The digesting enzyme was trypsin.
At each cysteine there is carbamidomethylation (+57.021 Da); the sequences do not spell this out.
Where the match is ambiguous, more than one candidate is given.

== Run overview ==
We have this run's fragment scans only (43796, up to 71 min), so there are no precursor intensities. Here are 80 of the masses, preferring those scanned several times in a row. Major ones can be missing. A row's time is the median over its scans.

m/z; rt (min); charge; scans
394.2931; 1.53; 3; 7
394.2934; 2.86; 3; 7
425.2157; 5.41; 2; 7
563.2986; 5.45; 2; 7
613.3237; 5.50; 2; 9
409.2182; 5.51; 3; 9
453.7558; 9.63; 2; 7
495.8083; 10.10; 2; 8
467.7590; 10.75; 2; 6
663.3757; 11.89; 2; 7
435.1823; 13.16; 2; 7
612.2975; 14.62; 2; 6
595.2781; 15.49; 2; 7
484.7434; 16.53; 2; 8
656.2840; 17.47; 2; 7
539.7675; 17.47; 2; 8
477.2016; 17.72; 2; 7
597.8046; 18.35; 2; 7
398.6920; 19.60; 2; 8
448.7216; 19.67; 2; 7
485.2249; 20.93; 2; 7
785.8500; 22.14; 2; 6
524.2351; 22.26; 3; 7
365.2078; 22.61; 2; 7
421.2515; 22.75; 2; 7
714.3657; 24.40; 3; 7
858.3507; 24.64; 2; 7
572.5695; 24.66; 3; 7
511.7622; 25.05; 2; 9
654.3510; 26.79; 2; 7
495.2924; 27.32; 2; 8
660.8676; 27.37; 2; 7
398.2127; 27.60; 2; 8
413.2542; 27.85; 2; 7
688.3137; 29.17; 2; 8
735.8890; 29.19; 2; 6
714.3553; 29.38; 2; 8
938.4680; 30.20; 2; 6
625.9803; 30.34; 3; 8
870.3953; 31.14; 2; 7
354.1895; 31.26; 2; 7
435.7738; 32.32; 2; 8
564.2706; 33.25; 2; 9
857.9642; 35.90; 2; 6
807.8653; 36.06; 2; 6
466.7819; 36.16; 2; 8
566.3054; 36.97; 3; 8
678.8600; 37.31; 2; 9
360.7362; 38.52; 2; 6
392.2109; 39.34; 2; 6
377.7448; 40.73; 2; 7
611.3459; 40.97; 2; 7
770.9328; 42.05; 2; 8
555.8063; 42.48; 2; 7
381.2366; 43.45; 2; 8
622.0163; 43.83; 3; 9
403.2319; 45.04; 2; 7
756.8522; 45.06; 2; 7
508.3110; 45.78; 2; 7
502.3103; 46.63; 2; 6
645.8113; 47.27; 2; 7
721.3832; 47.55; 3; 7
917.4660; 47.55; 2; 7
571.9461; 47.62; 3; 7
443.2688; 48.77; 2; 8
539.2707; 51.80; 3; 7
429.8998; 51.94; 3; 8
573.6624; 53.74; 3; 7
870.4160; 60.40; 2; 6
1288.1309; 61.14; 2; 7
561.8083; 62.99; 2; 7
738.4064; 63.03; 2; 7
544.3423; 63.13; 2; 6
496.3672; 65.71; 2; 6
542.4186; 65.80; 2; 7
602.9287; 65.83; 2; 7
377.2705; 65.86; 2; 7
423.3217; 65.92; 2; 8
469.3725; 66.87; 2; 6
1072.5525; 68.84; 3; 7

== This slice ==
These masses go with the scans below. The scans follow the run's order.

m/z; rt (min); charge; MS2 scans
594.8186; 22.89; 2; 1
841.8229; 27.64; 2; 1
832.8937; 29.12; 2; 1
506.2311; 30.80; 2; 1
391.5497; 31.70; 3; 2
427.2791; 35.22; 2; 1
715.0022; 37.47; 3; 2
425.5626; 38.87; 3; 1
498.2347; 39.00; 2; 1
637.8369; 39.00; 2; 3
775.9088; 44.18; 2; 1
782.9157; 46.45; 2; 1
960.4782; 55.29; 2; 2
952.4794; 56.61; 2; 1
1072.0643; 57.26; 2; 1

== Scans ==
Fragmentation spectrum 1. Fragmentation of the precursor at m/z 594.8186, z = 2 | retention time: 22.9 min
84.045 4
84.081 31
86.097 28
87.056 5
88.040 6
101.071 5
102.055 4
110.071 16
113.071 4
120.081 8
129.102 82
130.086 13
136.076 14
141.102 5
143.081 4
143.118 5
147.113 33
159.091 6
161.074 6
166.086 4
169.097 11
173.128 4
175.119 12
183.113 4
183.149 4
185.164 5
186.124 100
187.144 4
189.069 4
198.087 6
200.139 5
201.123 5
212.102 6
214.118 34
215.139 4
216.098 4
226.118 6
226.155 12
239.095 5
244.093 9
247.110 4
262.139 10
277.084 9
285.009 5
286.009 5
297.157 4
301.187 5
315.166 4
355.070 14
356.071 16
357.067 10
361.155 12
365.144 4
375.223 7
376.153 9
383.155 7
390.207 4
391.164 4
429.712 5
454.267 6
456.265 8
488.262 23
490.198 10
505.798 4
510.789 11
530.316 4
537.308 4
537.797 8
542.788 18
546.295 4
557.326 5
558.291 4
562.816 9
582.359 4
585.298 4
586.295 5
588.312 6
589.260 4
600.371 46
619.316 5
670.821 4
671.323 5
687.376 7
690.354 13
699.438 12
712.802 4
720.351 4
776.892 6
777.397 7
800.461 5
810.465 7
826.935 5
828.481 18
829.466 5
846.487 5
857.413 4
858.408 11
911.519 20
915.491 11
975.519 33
What it could be: {"NVM[Oxidation]EVPKLDK": 0.99}
What each peak is: 186.124 = a2; 129.102 = y1-H2O; 600.371 = y5; 214.118 = b2; 147.113 = y1; 975.519 = y8; 84.081 = immonium K-NH3; 86.097 = immonium L/I; 488.262 = y8(2+); 911.519 = y8-CH4SO; 828.481 = y7; 130.086 = y1-NH3; 699.438 = y6; 361.155 = b3; 490.198 = b4; 262.139 = y2; 562.816 = precursor-CH4SO(2+); 376.153 = int. VM[Oxidation]E; 537.797 = y9(2+); 456.265 = y8-CH4SO(2+); 375.223 = y3; 810.465 = y7-H2O; 454.267 = int. EVPK; 88.040 = immonium D; 87.056 = a1; 582.359 = y5-H2O; 84.045 = immonium E-H2O; 505.798 = y9-CH4SO(2+); 589.260 = b5; 297.157 = b3-CH4SO; 102.055 = immonium E
Likely interfering peptide: M[Oxidation]KDIVEVAGGR (2+, m/z 595.81): 175.119 = y1; 391.164 = b3; 588.312 = y6; 687.376 = y7; 800.461 = y8; 915.491 = y9

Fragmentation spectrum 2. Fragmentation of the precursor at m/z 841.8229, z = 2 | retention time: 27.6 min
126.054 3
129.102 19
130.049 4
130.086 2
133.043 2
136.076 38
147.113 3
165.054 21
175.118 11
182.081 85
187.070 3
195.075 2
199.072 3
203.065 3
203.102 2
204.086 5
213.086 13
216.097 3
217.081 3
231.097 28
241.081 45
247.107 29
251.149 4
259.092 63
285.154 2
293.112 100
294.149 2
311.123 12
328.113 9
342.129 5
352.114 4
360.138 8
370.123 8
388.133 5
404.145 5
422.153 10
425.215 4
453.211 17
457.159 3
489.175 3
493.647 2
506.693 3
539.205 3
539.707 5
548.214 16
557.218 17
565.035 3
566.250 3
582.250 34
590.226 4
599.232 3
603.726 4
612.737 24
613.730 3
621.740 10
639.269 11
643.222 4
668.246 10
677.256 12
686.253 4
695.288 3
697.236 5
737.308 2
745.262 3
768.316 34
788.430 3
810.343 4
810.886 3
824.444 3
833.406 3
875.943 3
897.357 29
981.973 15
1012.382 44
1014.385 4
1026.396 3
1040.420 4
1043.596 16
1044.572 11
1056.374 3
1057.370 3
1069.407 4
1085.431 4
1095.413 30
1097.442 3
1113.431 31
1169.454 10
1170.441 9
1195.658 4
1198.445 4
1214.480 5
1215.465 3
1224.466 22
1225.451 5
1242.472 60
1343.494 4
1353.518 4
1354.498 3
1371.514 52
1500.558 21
What it could be: {"SDIHEGEEDTEEEY via the M+1 peak": 0.99}
What each peak is: 293.112 = y2-H2O; 182.081 = y1; 259.092 = int. EE; 1242.472 = b11; 1371.514 = b12; 241.081 = int. EE-H2O; 1012.382 = b9; 136.076 = immonium Y; 582.250 = b5; 768.316 = b7; 1113.431 = b10; 1095.413 = b10-H2O; 897.357 = b8; 231.097 = int. TE; 612.737 = b11-H2O(2+); 1224.466 = b11-H2O; 1500.558 = b13; 453.211 = b4; 557.218 = b10(2+); 548.214 = b10-H2O(2+); 213.086 = int. TE-H2O; 311.123 = y2; 677.256 = b12-H2O(2+); 639.269 = b6; 621.740 = b11(2+); 422.153 = y3-H2O; 370.123 = int. EEE-H2O; 360.138 = int. TEE; 388.133 = int. EEE; 342.129 = int. TEE-H2O; 1214.480 = a11; 425.215 = a4; 251.149 = int. IH; 1085.431 = a10; 217.081 = int. DT; 203.065 = b2; 506.693 = b9(2+); 187.070 = int. EG; 199.072 = int. DT-H2O; 203.102 = int. TE-CO

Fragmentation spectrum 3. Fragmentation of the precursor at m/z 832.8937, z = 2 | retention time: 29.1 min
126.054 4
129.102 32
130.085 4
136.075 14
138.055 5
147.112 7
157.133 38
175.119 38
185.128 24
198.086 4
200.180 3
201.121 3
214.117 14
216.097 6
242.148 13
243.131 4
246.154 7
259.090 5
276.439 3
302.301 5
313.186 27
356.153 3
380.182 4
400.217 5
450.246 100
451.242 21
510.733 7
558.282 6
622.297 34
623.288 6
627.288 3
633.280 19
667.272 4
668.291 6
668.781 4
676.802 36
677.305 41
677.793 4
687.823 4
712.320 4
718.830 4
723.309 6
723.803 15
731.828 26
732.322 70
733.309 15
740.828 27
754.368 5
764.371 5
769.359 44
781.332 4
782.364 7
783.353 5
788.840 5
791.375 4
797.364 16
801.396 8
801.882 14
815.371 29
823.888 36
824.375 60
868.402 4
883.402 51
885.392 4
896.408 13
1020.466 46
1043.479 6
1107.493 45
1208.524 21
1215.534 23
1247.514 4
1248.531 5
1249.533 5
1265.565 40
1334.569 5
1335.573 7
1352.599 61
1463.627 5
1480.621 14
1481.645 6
What it could be: {"ALQSGTSHNFGDGFAR": 0.99}
What each peak is: 450.246 = y4; 732.322 = y14-NH3(2+); 1352.599 = y13; 824.375 = precursor-NH3(2+); 883.402 = y8; 1020.466 = y9; 1107.493 = y10; 769.359 = y7; 677.305 = y13(2+)+i; 1265.565 = y12; 157.133 = a2; 175.119 = y1; 676.802 = y13(2+); 823.888 = precursor-H2O(2+); 622.297 = y6; 313.186 = b3; 740.828 = y14(2+); 731.828 = y14-H2O(2+); 185.128 = b2; 1215.534 = b12; 1208.524 = y11; 633.280 = y12(2+); 797.364 = y15(2+); 242.148 = int. LQ; 896.408 = b9; 1335.573 = y13-NH3; 510.733 = y9(2+); 782.364 = b8; 246.154 = y2; 558.282 = b6; 216.097 = int. QS; 668.291 = y13-NH3(2+); 1043.479 = b10; 1249.533 = y12-NH3+i; 764.371 = b8-H2O; 1248.531 = y12-NH3; 400.217 = b4; 1334.569 = y13-H2O; 1463.627 = y14-NH3; 198.086 = int. QS-H2O

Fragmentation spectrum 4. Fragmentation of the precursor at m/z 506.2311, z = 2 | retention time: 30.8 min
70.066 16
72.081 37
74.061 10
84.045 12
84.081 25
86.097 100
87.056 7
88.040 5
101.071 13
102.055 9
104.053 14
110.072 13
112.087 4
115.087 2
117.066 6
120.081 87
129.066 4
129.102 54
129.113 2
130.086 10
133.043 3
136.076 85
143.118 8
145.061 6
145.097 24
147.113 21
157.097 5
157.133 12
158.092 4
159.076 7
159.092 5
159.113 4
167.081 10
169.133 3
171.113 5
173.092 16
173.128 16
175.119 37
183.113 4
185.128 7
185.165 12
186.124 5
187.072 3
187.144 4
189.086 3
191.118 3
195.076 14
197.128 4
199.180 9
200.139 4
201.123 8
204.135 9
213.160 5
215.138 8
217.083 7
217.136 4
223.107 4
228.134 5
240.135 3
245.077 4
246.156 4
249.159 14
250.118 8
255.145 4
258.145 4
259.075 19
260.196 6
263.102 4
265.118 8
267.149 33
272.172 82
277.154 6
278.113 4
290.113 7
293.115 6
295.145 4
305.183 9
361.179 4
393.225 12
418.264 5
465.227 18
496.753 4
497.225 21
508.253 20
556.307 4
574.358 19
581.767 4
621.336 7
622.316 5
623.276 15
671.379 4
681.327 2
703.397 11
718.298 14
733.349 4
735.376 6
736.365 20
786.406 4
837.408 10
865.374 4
What it could be: {"QM[Oxidation]LDDFAR": 0.99}
What each peak is: 86.097 = immonium L/I; 120.081 = immonium F; 175.119 = y1; 497.225 = precursor-H2O(2+); 736.365 = y6; 508.253 = y4; 259.075 = b2-NH3; 623.276 = y5; 104.053 = immonium M; 101.071 = a1; 84.045 = immonium Q-NH3; 393.225 = y3; 88.040 = immonium D; 246.156 = y2; 158.092 = y1-NH3; 112.087 = immonium R-NH3; 129.113 = immonium R
Likely interfering peptide: GSYEGVLTGK (2+, m/z 505.76): 145.061 = b2; 147.113 = y1; 204.135 = y2; 305.183 = y3; 418.264 = y4; 574.358 = y6; 703.397 = y7

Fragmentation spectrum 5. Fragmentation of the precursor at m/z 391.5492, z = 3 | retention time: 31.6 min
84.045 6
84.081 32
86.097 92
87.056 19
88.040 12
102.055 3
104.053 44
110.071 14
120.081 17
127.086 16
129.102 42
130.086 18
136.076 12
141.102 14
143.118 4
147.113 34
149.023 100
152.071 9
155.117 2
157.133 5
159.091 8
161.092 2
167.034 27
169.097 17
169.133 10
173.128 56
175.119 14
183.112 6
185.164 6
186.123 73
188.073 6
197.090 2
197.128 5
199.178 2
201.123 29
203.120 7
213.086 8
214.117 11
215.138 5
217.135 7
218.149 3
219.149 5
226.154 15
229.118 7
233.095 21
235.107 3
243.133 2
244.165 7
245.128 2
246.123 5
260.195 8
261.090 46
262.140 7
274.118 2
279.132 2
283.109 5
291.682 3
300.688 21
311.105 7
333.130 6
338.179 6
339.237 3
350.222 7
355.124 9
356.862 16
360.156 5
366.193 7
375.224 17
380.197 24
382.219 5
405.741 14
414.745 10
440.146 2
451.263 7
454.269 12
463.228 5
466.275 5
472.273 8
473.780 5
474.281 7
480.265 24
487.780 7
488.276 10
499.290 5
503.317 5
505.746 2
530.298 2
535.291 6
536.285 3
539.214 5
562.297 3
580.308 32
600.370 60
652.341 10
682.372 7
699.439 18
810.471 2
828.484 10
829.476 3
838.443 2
Relative to scan 1, this peptide measures about 16.00 Da lighter. The peaks in common include that scan's b2, y1, y2, y3, y5, y6 and y7. Shifted by that mass, divided by the ion's charge: that scan's y8(2+) to 480.265.
What it could be: {"NVMEVPKLDK": 0.99}
What each peak is: 86.097 = immonium L/I; 186.123 = a2; 600.370 = y5; 104.053 = immonium M; 129.102 = y1-H2O; 147.113 = y1; 84.081 = immonium K-NH3; 480.265 = y8(2+); 300.688 = y5(2+); 87.056 = a1; 130.086 = y1-NH3; 699.439 = y6; 375.224 = y3; 405.741 = y7-H2O(2+); 88.040 = immonium D; 214.117 = b2; 414.745 = y7(2+); 828.484 = y7; 350.222 = y6(2+); 262.140 = y2; 84.045 = immonium E-H2O; 503.317 = y4; 360.156 = int. VME; 339.237 = int. PKL; 291.682 = y5-H2O(2+); 102.055 = immonium E; 810.471 = y7-H2O; 197.090 = b2-NH3

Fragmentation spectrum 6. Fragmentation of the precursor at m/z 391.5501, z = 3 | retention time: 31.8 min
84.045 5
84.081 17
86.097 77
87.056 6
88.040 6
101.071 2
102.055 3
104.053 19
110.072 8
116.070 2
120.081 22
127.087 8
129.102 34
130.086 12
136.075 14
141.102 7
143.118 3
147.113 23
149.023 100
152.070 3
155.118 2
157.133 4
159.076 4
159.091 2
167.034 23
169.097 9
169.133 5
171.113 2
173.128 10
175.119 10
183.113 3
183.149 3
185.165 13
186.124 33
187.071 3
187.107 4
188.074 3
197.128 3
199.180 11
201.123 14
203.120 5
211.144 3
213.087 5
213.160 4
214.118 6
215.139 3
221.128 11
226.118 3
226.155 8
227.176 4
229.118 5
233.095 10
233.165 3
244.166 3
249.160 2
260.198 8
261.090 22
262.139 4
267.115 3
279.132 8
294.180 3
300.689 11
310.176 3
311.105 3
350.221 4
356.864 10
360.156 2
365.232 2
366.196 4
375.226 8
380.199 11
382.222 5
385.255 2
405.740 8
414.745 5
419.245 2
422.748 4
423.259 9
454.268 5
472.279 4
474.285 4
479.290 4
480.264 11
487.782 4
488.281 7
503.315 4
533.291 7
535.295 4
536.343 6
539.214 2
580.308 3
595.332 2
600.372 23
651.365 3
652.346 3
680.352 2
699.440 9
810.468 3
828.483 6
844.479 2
The same precursor as scan 5 and at about the same time. Recurring here: that scan's y4, y5, y5(2+), y6, y6(2+), y7, y7(2+) and y8(2+).
What it could be: {"NVMEVPKLDK": 0.99}
What each peak is: 86.097 = immonium L/I; 129.102 = y1-H2O; 186.124 = a2; 600.372 = y5; 147.113 = y1; 104.053 = immonium M; 84.081 = immonium K-NH3; 130.086 = y1-NH3; 300.689 = y5(2+); 480.264 = y8(2+); 699.440 = y6; 375.226 = y3; 405.740 = y7-H2O(2+); 828.483 = y7; 87.056 = a1; 88.040 = immonium D; 214.118 = b2; 84.045 = immonium E-H2O; 454.268 = int. EVPK; 414.745 = y7(2+); 262.139 = y2; 503.315 = y4; 350.221 = y6(2+); 102.055 = immonium E; 810.468 = y7-H2O; 360.156 = int. VME

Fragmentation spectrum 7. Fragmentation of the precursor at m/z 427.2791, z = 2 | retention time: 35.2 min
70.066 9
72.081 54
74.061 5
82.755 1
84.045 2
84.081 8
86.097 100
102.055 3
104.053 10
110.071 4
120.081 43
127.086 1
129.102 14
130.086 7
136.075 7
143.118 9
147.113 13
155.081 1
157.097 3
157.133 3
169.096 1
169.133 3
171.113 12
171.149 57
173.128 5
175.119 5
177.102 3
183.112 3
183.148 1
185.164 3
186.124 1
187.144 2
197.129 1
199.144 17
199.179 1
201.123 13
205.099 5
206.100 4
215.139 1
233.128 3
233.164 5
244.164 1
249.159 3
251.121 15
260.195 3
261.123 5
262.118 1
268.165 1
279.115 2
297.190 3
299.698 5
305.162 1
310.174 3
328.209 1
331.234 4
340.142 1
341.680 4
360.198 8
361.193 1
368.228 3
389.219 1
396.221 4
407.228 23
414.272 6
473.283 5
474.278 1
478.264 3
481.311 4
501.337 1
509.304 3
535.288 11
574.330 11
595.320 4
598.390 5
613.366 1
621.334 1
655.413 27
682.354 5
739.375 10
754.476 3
What it could be: {"VVGPGLALK": 0.95}
What each peak is: 86.097 = immonium L/I; 171.149 = a2; 72.081 = immonium V; 655.413 = y7; 199.144 = b2; 129.102 = y1-H2O; 147.113 = y1; 171.113 = int. GL; 70.066 = immonium P; 143.118 = int. GL-CO; 84.081 = immonium K-NH3; 130.086 = y1-NH3; 299.698 = y6(2+); 598.390 = y6; 331.234 = y3; 260.195 = y2; 754.476 = y8; 157.097 = int. VG; 127.086 = int. GP-CO; 501.337 = y5; 268.165 = int. PGL; 328.209 = y7(2+); 155.081 = int. GP

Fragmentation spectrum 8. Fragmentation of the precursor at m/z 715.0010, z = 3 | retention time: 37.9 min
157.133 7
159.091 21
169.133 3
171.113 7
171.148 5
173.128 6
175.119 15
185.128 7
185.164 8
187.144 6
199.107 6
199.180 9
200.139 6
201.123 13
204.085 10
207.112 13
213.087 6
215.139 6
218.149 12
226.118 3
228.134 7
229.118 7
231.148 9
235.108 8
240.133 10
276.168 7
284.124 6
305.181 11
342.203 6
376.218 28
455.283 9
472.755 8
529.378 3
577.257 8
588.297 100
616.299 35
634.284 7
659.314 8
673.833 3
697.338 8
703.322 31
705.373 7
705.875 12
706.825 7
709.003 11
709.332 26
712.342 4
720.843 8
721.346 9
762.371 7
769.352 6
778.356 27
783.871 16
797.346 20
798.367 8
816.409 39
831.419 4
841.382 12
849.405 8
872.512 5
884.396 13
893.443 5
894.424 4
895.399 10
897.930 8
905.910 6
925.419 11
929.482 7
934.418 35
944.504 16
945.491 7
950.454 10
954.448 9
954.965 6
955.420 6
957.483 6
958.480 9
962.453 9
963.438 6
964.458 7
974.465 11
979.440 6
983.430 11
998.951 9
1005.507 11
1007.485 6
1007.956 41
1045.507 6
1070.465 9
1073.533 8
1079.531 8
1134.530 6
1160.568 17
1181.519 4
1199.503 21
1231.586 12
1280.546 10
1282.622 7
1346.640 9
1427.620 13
What it could be: {"KFGEDGYWSEKLDPDASAK": 0.99}
What each peak is: 588.297 = y6; 1007.956 = y18(2+); 816.409 = y8; 934.418 = y17(2+); 703.322 = y7; 376.218 = y4; 778.356 = b13(2+); 709.332 = precursor-NH3(3+); 159.091 = immonium W; 1199.503 = b10; 797.346 = b7; 1160.568 = y11; 944.504 = y9; 783.871 = y14(2+); 884.396 = b15(2+); 201.123 = y2-NH3; 841.382 = y15(2+); 218.149 = y2; 305.181 = y3; 925.419 = y17-H2O(2+); 709.003 = precursor-H2O(3+); 983.430 = b8; 1346.640 = y12; 998.951 = b18(2+); 721.346 = b12(2+)+i; 1070.465 = b9; 1073.533 = y10; 577.257 = b5; 720.843 = b12(2+); 472.755 = y9(2+); 229.118 = int. LD; 276.168 = b2; 634.284 = b6; 963.438 = b17(2+); 213.087 = int. DP; 769.352 = b13-H2O(2+); 284.124 = int. PDA; 200.139 = y2-H2O; 905.910 = y16(2+); 673.833 = y12(2+)

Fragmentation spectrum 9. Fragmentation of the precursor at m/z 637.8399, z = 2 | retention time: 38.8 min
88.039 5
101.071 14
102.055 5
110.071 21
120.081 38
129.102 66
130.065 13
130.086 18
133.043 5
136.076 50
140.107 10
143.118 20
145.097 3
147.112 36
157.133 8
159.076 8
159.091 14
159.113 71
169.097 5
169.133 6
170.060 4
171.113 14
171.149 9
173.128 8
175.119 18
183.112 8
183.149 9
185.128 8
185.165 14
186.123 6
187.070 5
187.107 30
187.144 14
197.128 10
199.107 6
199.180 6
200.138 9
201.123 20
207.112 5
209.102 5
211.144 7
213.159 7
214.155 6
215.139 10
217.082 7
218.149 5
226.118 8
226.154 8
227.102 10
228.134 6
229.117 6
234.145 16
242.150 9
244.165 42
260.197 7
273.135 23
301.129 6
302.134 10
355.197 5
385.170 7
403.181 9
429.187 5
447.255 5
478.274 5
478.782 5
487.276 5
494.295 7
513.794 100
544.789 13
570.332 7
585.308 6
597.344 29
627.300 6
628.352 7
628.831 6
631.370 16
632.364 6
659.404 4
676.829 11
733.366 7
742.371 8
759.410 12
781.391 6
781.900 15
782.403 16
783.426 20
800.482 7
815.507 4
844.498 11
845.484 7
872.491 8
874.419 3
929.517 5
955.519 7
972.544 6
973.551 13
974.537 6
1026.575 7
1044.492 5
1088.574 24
What it could be: {"SVDTIQHFLSK": 0.99}
What each peak is: 159.113 = a2; 129.102 = y1-H2O; 120.081 = immonium F; 147.112 = y1; 187.107 = b2; 1088.574 = y9; 110.071 = immonium H; 130.086 = y1-NH3; 234.145 = y2; 101.071 = immonium Q; 544.789 = y9(2+); 973.551 = y8; 759.410 = y6; 302.134 = b3; 403.181 = b4; 872.491 = y7; 385.170 = b4-H2O; 955.519 = y8-H2O; 494.295 = y4; 781.391 = b7; 585.308 = y10-H2O(2+); 627.300 = b6-NH3; 628.831 = precursor-H2O(2+); 487.276 = y8(2+); 169.097 = b2-H2O; 88.039 = immonium D; 478.274 = y8-H2O(2+)

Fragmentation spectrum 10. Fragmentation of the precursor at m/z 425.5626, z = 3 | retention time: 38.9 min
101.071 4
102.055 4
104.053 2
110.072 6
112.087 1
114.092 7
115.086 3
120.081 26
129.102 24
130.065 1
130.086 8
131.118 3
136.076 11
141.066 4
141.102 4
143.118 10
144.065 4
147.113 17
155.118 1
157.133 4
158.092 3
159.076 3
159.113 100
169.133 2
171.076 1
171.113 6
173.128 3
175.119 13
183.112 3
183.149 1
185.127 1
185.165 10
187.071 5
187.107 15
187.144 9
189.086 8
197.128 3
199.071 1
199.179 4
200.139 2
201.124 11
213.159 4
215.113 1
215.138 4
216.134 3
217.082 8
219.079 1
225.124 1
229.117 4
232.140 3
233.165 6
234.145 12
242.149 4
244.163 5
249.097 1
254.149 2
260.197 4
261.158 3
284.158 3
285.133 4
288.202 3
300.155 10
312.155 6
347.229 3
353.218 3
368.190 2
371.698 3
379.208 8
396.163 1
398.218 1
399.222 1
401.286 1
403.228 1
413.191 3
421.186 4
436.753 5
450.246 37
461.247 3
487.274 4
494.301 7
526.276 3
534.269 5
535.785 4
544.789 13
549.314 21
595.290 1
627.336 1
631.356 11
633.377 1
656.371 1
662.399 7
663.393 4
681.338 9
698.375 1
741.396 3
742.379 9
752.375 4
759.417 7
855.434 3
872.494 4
Same neutral mass as scan 9, in a different charge state and at about the same time. The peaks in common include that scan's b2, y1, y2, y4, y6, y7, y8(2+) and y9(2+).
What it could be: {"SVDTIQHFLSK": 0.99}
What each peak is: 159.113 = a2; 120.081 = immonium F; 129.102 = y1-H2O; 147.113 = y1; 187.107 = b2; 544.789 = y9(2+); 234.145 = y2; 201.124 = int. LS; 631.356 = y5; 187.144 = int. TI-CO; 379.208 = int. IQH; 217.082 = int. DT; 189.086 = int. DT-CO; 130.086 = y1-NH3; 759.417 = y6; 494.301 = y4; 110.072 = immonium H; 233.165 = int. FL-CO; 436.753 = y7(2+); 535.785 = y9-H2O(2+); 242.149 = int. IQ; 872.494 = y7; 215.138 = int. TI; 487.274 = y8(2+); 285.133 = int. HF; 101.071 = immonium Q; 216.134 = y2-H2O; 183.112 = int. LS-H2O; 197.128 = int. TI-H2O; 173.128 = int. LS-CO; 261.158 = int. FL; 371.698 = y6-NH3(2+); 413.191 = int. QHF; 347.229 = y3; 526.276 = int. IQHF; 199.071 = int. DT-H2O; 398.218 = int. HFL

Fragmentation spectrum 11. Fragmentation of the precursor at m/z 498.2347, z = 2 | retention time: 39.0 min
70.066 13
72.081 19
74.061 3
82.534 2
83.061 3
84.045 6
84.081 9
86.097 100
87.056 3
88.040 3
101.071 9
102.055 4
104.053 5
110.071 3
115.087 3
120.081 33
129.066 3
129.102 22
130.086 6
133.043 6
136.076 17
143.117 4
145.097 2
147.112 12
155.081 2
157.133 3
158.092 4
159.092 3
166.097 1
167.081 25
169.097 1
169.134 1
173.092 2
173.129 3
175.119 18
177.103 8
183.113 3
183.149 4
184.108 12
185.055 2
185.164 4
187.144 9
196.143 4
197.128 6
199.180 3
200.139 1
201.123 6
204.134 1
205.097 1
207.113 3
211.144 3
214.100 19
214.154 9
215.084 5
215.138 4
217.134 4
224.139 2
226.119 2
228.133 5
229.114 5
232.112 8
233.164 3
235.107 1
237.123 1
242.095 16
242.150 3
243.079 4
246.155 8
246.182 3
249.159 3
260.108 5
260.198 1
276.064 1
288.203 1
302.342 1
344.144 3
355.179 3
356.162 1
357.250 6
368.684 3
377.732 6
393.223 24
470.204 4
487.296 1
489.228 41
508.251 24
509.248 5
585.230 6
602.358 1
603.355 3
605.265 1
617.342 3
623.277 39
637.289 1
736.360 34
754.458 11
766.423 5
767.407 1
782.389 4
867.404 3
Relative to scan 4, this peptide measures about 15.99 Da lighter. Shared peaks include that scan's y1, y2, y3, y4, y5 and y6.
What it could be: {"QMLDDFAR": 0.99}
What each peak is: 86.097 = immonium L/I; 489.228 = precursor-H2O(2+); 623.277 = y5; 736.360 = y6; 120.081 = immonium F; 508.251 = y4; 393.223 = y3; 175.119 = y1; 242.095 = b2-H2O; 101.071 = a1; 246.155 = y2; 232.112 = a2; 585.230 = b5-H2O; 84.045 = immonium Q-NH3; 104.053 = immonium M; 260.108 = b2; 470.204 = b4-H2O; 243.079 = b2-NH3; 158.092 = y1-NH3; 867.404 = y7; 344.144 = int. LDD; 355.179 = b3-H2O; 88.040 = immonium D; 368.684 = y6(2+); 605.265 = y5-H2O; 356.162 = b3-NH3

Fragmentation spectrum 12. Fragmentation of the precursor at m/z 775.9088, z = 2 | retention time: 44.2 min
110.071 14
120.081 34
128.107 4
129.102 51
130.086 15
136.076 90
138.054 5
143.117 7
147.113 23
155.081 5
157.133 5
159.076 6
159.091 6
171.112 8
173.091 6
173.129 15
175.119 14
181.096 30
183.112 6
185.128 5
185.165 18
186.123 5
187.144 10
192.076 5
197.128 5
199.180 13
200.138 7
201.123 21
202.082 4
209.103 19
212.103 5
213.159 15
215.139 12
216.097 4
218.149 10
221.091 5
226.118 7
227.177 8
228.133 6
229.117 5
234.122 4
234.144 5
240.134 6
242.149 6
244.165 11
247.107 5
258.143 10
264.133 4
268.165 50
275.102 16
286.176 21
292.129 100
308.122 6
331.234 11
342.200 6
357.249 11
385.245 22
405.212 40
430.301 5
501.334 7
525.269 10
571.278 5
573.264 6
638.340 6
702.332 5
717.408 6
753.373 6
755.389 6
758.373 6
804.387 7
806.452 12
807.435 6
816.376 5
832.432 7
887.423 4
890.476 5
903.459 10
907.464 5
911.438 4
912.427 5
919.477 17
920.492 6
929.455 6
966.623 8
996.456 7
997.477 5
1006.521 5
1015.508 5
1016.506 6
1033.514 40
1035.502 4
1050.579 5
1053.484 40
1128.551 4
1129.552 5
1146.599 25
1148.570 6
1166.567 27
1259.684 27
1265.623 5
What it could be: {"YQLINSDSEAVLAK": 0.99}
What each peak is: 292.129 = b2; 136.076 = immonium Y; 129.102 = y1-H2O; 405.212 = b3; 1033.514 = y10; 1259.684 = y12; 1146.599 = y11; 147.113 = y1; 201.123 = y2-NH3; 919.477 = y9; 275.102 = b2-NH3; 130.086 = y1-NH3; 331.234 = y3; 218.149 = y2; 200.138 = y2-H2O; 501.334 = y5; 832.432 = y8; 717.408 = y7; 430.301 = y4; 1015.508 = y10-H2O; 264.133 = a2

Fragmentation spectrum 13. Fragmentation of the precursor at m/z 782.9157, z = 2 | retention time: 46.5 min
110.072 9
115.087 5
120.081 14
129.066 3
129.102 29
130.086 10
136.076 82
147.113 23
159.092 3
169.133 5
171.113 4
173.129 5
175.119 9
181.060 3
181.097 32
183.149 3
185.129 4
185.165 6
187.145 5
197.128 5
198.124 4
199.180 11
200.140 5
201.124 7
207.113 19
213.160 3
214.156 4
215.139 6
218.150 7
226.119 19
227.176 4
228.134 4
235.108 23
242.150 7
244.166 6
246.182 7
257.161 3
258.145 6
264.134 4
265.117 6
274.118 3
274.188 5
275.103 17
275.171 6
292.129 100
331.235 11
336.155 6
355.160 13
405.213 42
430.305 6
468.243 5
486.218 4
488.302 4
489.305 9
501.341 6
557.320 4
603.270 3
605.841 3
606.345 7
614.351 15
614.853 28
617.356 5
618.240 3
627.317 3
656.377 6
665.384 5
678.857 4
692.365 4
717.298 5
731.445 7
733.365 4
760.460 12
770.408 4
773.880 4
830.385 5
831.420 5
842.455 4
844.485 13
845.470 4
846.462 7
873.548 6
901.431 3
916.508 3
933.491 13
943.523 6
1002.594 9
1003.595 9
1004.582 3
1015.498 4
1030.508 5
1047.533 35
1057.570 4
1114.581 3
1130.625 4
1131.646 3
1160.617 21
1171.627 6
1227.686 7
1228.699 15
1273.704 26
What it could be: no confident match

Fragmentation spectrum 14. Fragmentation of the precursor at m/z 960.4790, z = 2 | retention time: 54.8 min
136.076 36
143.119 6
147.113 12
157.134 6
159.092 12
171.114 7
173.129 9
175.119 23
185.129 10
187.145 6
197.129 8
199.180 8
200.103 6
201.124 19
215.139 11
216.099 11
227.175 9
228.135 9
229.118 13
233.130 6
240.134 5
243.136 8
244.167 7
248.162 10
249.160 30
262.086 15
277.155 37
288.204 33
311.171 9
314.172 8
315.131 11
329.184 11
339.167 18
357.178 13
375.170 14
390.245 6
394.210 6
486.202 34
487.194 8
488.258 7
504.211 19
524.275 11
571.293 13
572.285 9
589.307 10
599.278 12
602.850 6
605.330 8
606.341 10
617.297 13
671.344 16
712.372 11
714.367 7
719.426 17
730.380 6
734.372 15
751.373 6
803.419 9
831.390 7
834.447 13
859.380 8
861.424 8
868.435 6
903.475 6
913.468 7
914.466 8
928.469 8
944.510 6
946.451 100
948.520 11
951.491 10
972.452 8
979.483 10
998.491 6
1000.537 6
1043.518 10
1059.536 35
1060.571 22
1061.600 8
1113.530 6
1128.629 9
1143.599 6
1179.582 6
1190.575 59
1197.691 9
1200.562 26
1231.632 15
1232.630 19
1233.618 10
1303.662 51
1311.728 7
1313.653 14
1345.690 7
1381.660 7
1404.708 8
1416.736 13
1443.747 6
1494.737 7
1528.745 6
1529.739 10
What it could be: {"ELNM[Oxidation]IIMLPDETTDLR": 0.99}
What each peak is: 946.451 = y8; 1190.575 = y10; 1303.662 = y11; 1059.536 = y9; 486.202 = b4-H2O; 288.204 = y2; 175.119 = y1; 504.211 = b4; 339.167 = b3-H2O; 734.372 = y6; 375.170 = int. LNM[Oxidation]; 617.297 = b5; 1416.736 = y12; 357.178 = b3; 329.184 = a3; 712.372 = b6-H2O; 215.139 = a2; 589.307 = a5; 243.136 = b2; 861.424 = b7; 605.330 = y5; 488.258 = int. LNM[Oxidation]I; 831.390 = y7-H2O; 730.380 = b6
Likely interfering peptide: IAEYMNHLIDIGVAGFR (2+, m/z 960.00): 185.129 = b2; 314.172 = b3; 606.341 = y6; 719.426 = y7; 834.447 = y8; 859.380 = b7; 1311.728 = y12; 1313.653 = b11

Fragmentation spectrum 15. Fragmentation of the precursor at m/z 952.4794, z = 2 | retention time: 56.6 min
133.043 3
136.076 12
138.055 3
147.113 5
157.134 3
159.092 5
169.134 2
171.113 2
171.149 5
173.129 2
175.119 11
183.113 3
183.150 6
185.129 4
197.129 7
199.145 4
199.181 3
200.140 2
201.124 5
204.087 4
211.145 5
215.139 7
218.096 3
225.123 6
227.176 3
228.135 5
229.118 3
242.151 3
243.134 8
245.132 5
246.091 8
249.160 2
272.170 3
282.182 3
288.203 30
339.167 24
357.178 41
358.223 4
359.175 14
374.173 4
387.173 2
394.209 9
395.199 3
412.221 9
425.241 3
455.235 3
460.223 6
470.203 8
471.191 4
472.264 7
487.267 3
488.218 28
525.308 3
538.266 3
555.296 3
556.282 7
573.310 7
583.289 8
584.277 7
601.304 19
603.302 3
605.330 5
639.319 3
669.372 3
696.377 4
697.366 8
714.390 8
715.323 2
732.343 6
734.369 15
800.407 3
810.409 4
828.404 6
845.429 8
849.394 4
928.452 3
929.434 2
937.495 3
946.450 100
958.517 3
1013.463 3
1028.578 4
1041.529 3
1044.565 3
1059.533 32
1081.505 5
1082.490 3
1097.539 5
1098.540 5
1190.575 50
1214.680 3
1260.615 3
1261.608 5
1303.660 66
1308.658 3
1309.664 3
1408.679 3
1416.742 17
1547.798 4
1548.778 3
Against scan 14, this peptide measures about 16.00 Da lighter. Shared peaks include scan 14's y2, y5, y6, y8, y9, y10, y11 and y12. Moved by the same mass: that scan's b4 to 488.218, b5 to 601.304, b6 to 714.390, b7 to 845.429.
What it could be: {"ELNMIIMLPDETTDLR": 0.99}
What each peak is: 946.450 = y8; 1303.660 = y11; 1190.575 = y10; 357.178 = b3; 1059.533 = y9; 288.203 = y2; 488.218 = b4; 339.167 = b3-H2O; 601.304 = b5; 1416.742 = y12; 734.369 = y6; 359.175 = int. LNM; 175.119 = y1; 714.390 = b6; 243.134 = b2; 583.289 = b5-H2O; 845.429 = b7; 246.091 = int. NM; 697.366 = b6-NH3; 584.277 = b5-NH3; 573.310 = a5; 215.139 = a2; 460.223 = a4; 183.150 = int. LP-CO; 828.404 = b7-NH3; 225.123 = b2-H2O; 605.330 = y5; 228.135 = int. LN; 211.145 = int. LP; 201.124 = int. DL-CO; 245.132 = int. MI; 1547.798 = y13; 849.394 = y7; 696.377 = b6-H2O; 471.191 = b4-NH3; 1041.529 = y9-H2O; 218.096 = int. NM-CO; 229.118 = int. DL; 958.517 = b8; 227.176 = int. II; 199.181 = int. II-CO; 200.140 = int. LN-CO

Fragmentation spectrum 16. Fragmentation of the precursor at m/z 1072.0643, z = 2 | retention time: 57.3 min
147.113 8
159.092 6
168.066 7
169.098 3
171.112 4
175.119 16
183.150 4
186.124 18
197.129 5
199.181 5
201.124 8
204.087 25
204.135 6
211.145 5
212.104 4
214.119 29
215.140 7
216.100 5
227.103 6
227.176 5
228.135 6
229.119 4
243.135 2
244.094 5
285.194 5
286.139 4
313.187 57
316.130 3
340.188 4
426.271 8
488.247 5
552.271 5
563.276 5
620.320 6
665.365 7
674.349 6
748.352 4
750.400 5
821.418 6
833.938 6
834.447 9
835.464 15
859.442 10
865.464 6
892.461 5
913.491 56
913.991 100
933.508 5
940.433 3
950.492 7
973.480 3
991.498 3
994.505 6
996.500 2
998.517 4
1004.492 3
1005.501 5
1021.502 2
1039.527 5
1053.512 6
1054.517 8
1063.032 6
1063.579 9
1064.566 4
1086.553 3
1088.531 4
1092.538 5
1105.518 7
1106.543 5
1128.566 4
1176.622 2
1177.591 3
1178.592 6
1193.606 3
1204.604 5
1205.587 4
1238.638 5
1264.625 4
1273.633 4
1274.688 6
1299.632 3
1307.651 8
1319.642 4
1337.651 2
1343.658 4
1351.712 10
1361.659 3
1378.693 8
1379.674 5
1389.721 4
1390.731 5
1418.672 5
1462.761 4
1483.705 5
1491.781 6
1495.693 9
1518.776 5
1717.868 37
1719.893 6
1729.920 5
What it could be: {"NVVIPELAEDLDGLGYLQGK": 0.99}
What each peak is: 313.187 = b3; 1717.868 = y16; 214.119 = b2; 186.124 = a2; 835.464 = y8; 859.442 = y16(2+); 1063.579 = y10; 147.113 = y1; 1378.693 = y13; 426.271 = b4; 1307.651 = y12; 665.365 = y6; 950.492 = y9; 204.135 = y2; 1178.592 = y11; 1491.781 = y14; 228.135 = int. GLG; 1518.776 = b15-NH3; 285.194 = a3; 340.188 = int. IPE; 286.139 = int. LDG; 1361.659 = y13-NH3; 1176.622 = b11-NH3

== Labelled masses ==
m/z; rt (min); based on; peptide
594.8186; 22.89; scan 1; NVM[Oxidation]EVPKLDK
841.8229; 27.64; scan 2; SDIHEGEEDTEEEY via the M+1 peak
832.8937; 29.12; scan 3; ALQSGTSHNFGDGFAR
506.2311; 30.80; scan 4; QM[Oxidation]LDDFAR
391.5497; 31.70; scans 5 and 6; NVMEVPKLDK
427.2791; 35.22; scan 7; VVGPGLALK
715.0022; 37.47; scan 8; KFGEDGYWSEKLDPDASAK
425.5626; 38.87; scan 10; SVDTIQHFLSK
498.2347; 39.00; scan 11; QMLDDFAR
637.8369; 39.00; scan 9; SVDTIQHFLSK
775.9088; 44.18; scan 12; YQLINSDSEAVLAK
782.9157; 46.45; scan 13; unlabelled
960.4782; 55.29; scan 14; ELNM[Oxidation]IIMLPDETTDLR
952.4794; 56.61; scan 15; ELNMIIMLPDETTDLR
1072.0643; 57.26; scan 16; NVVIPELAEDLDGLGYLQGK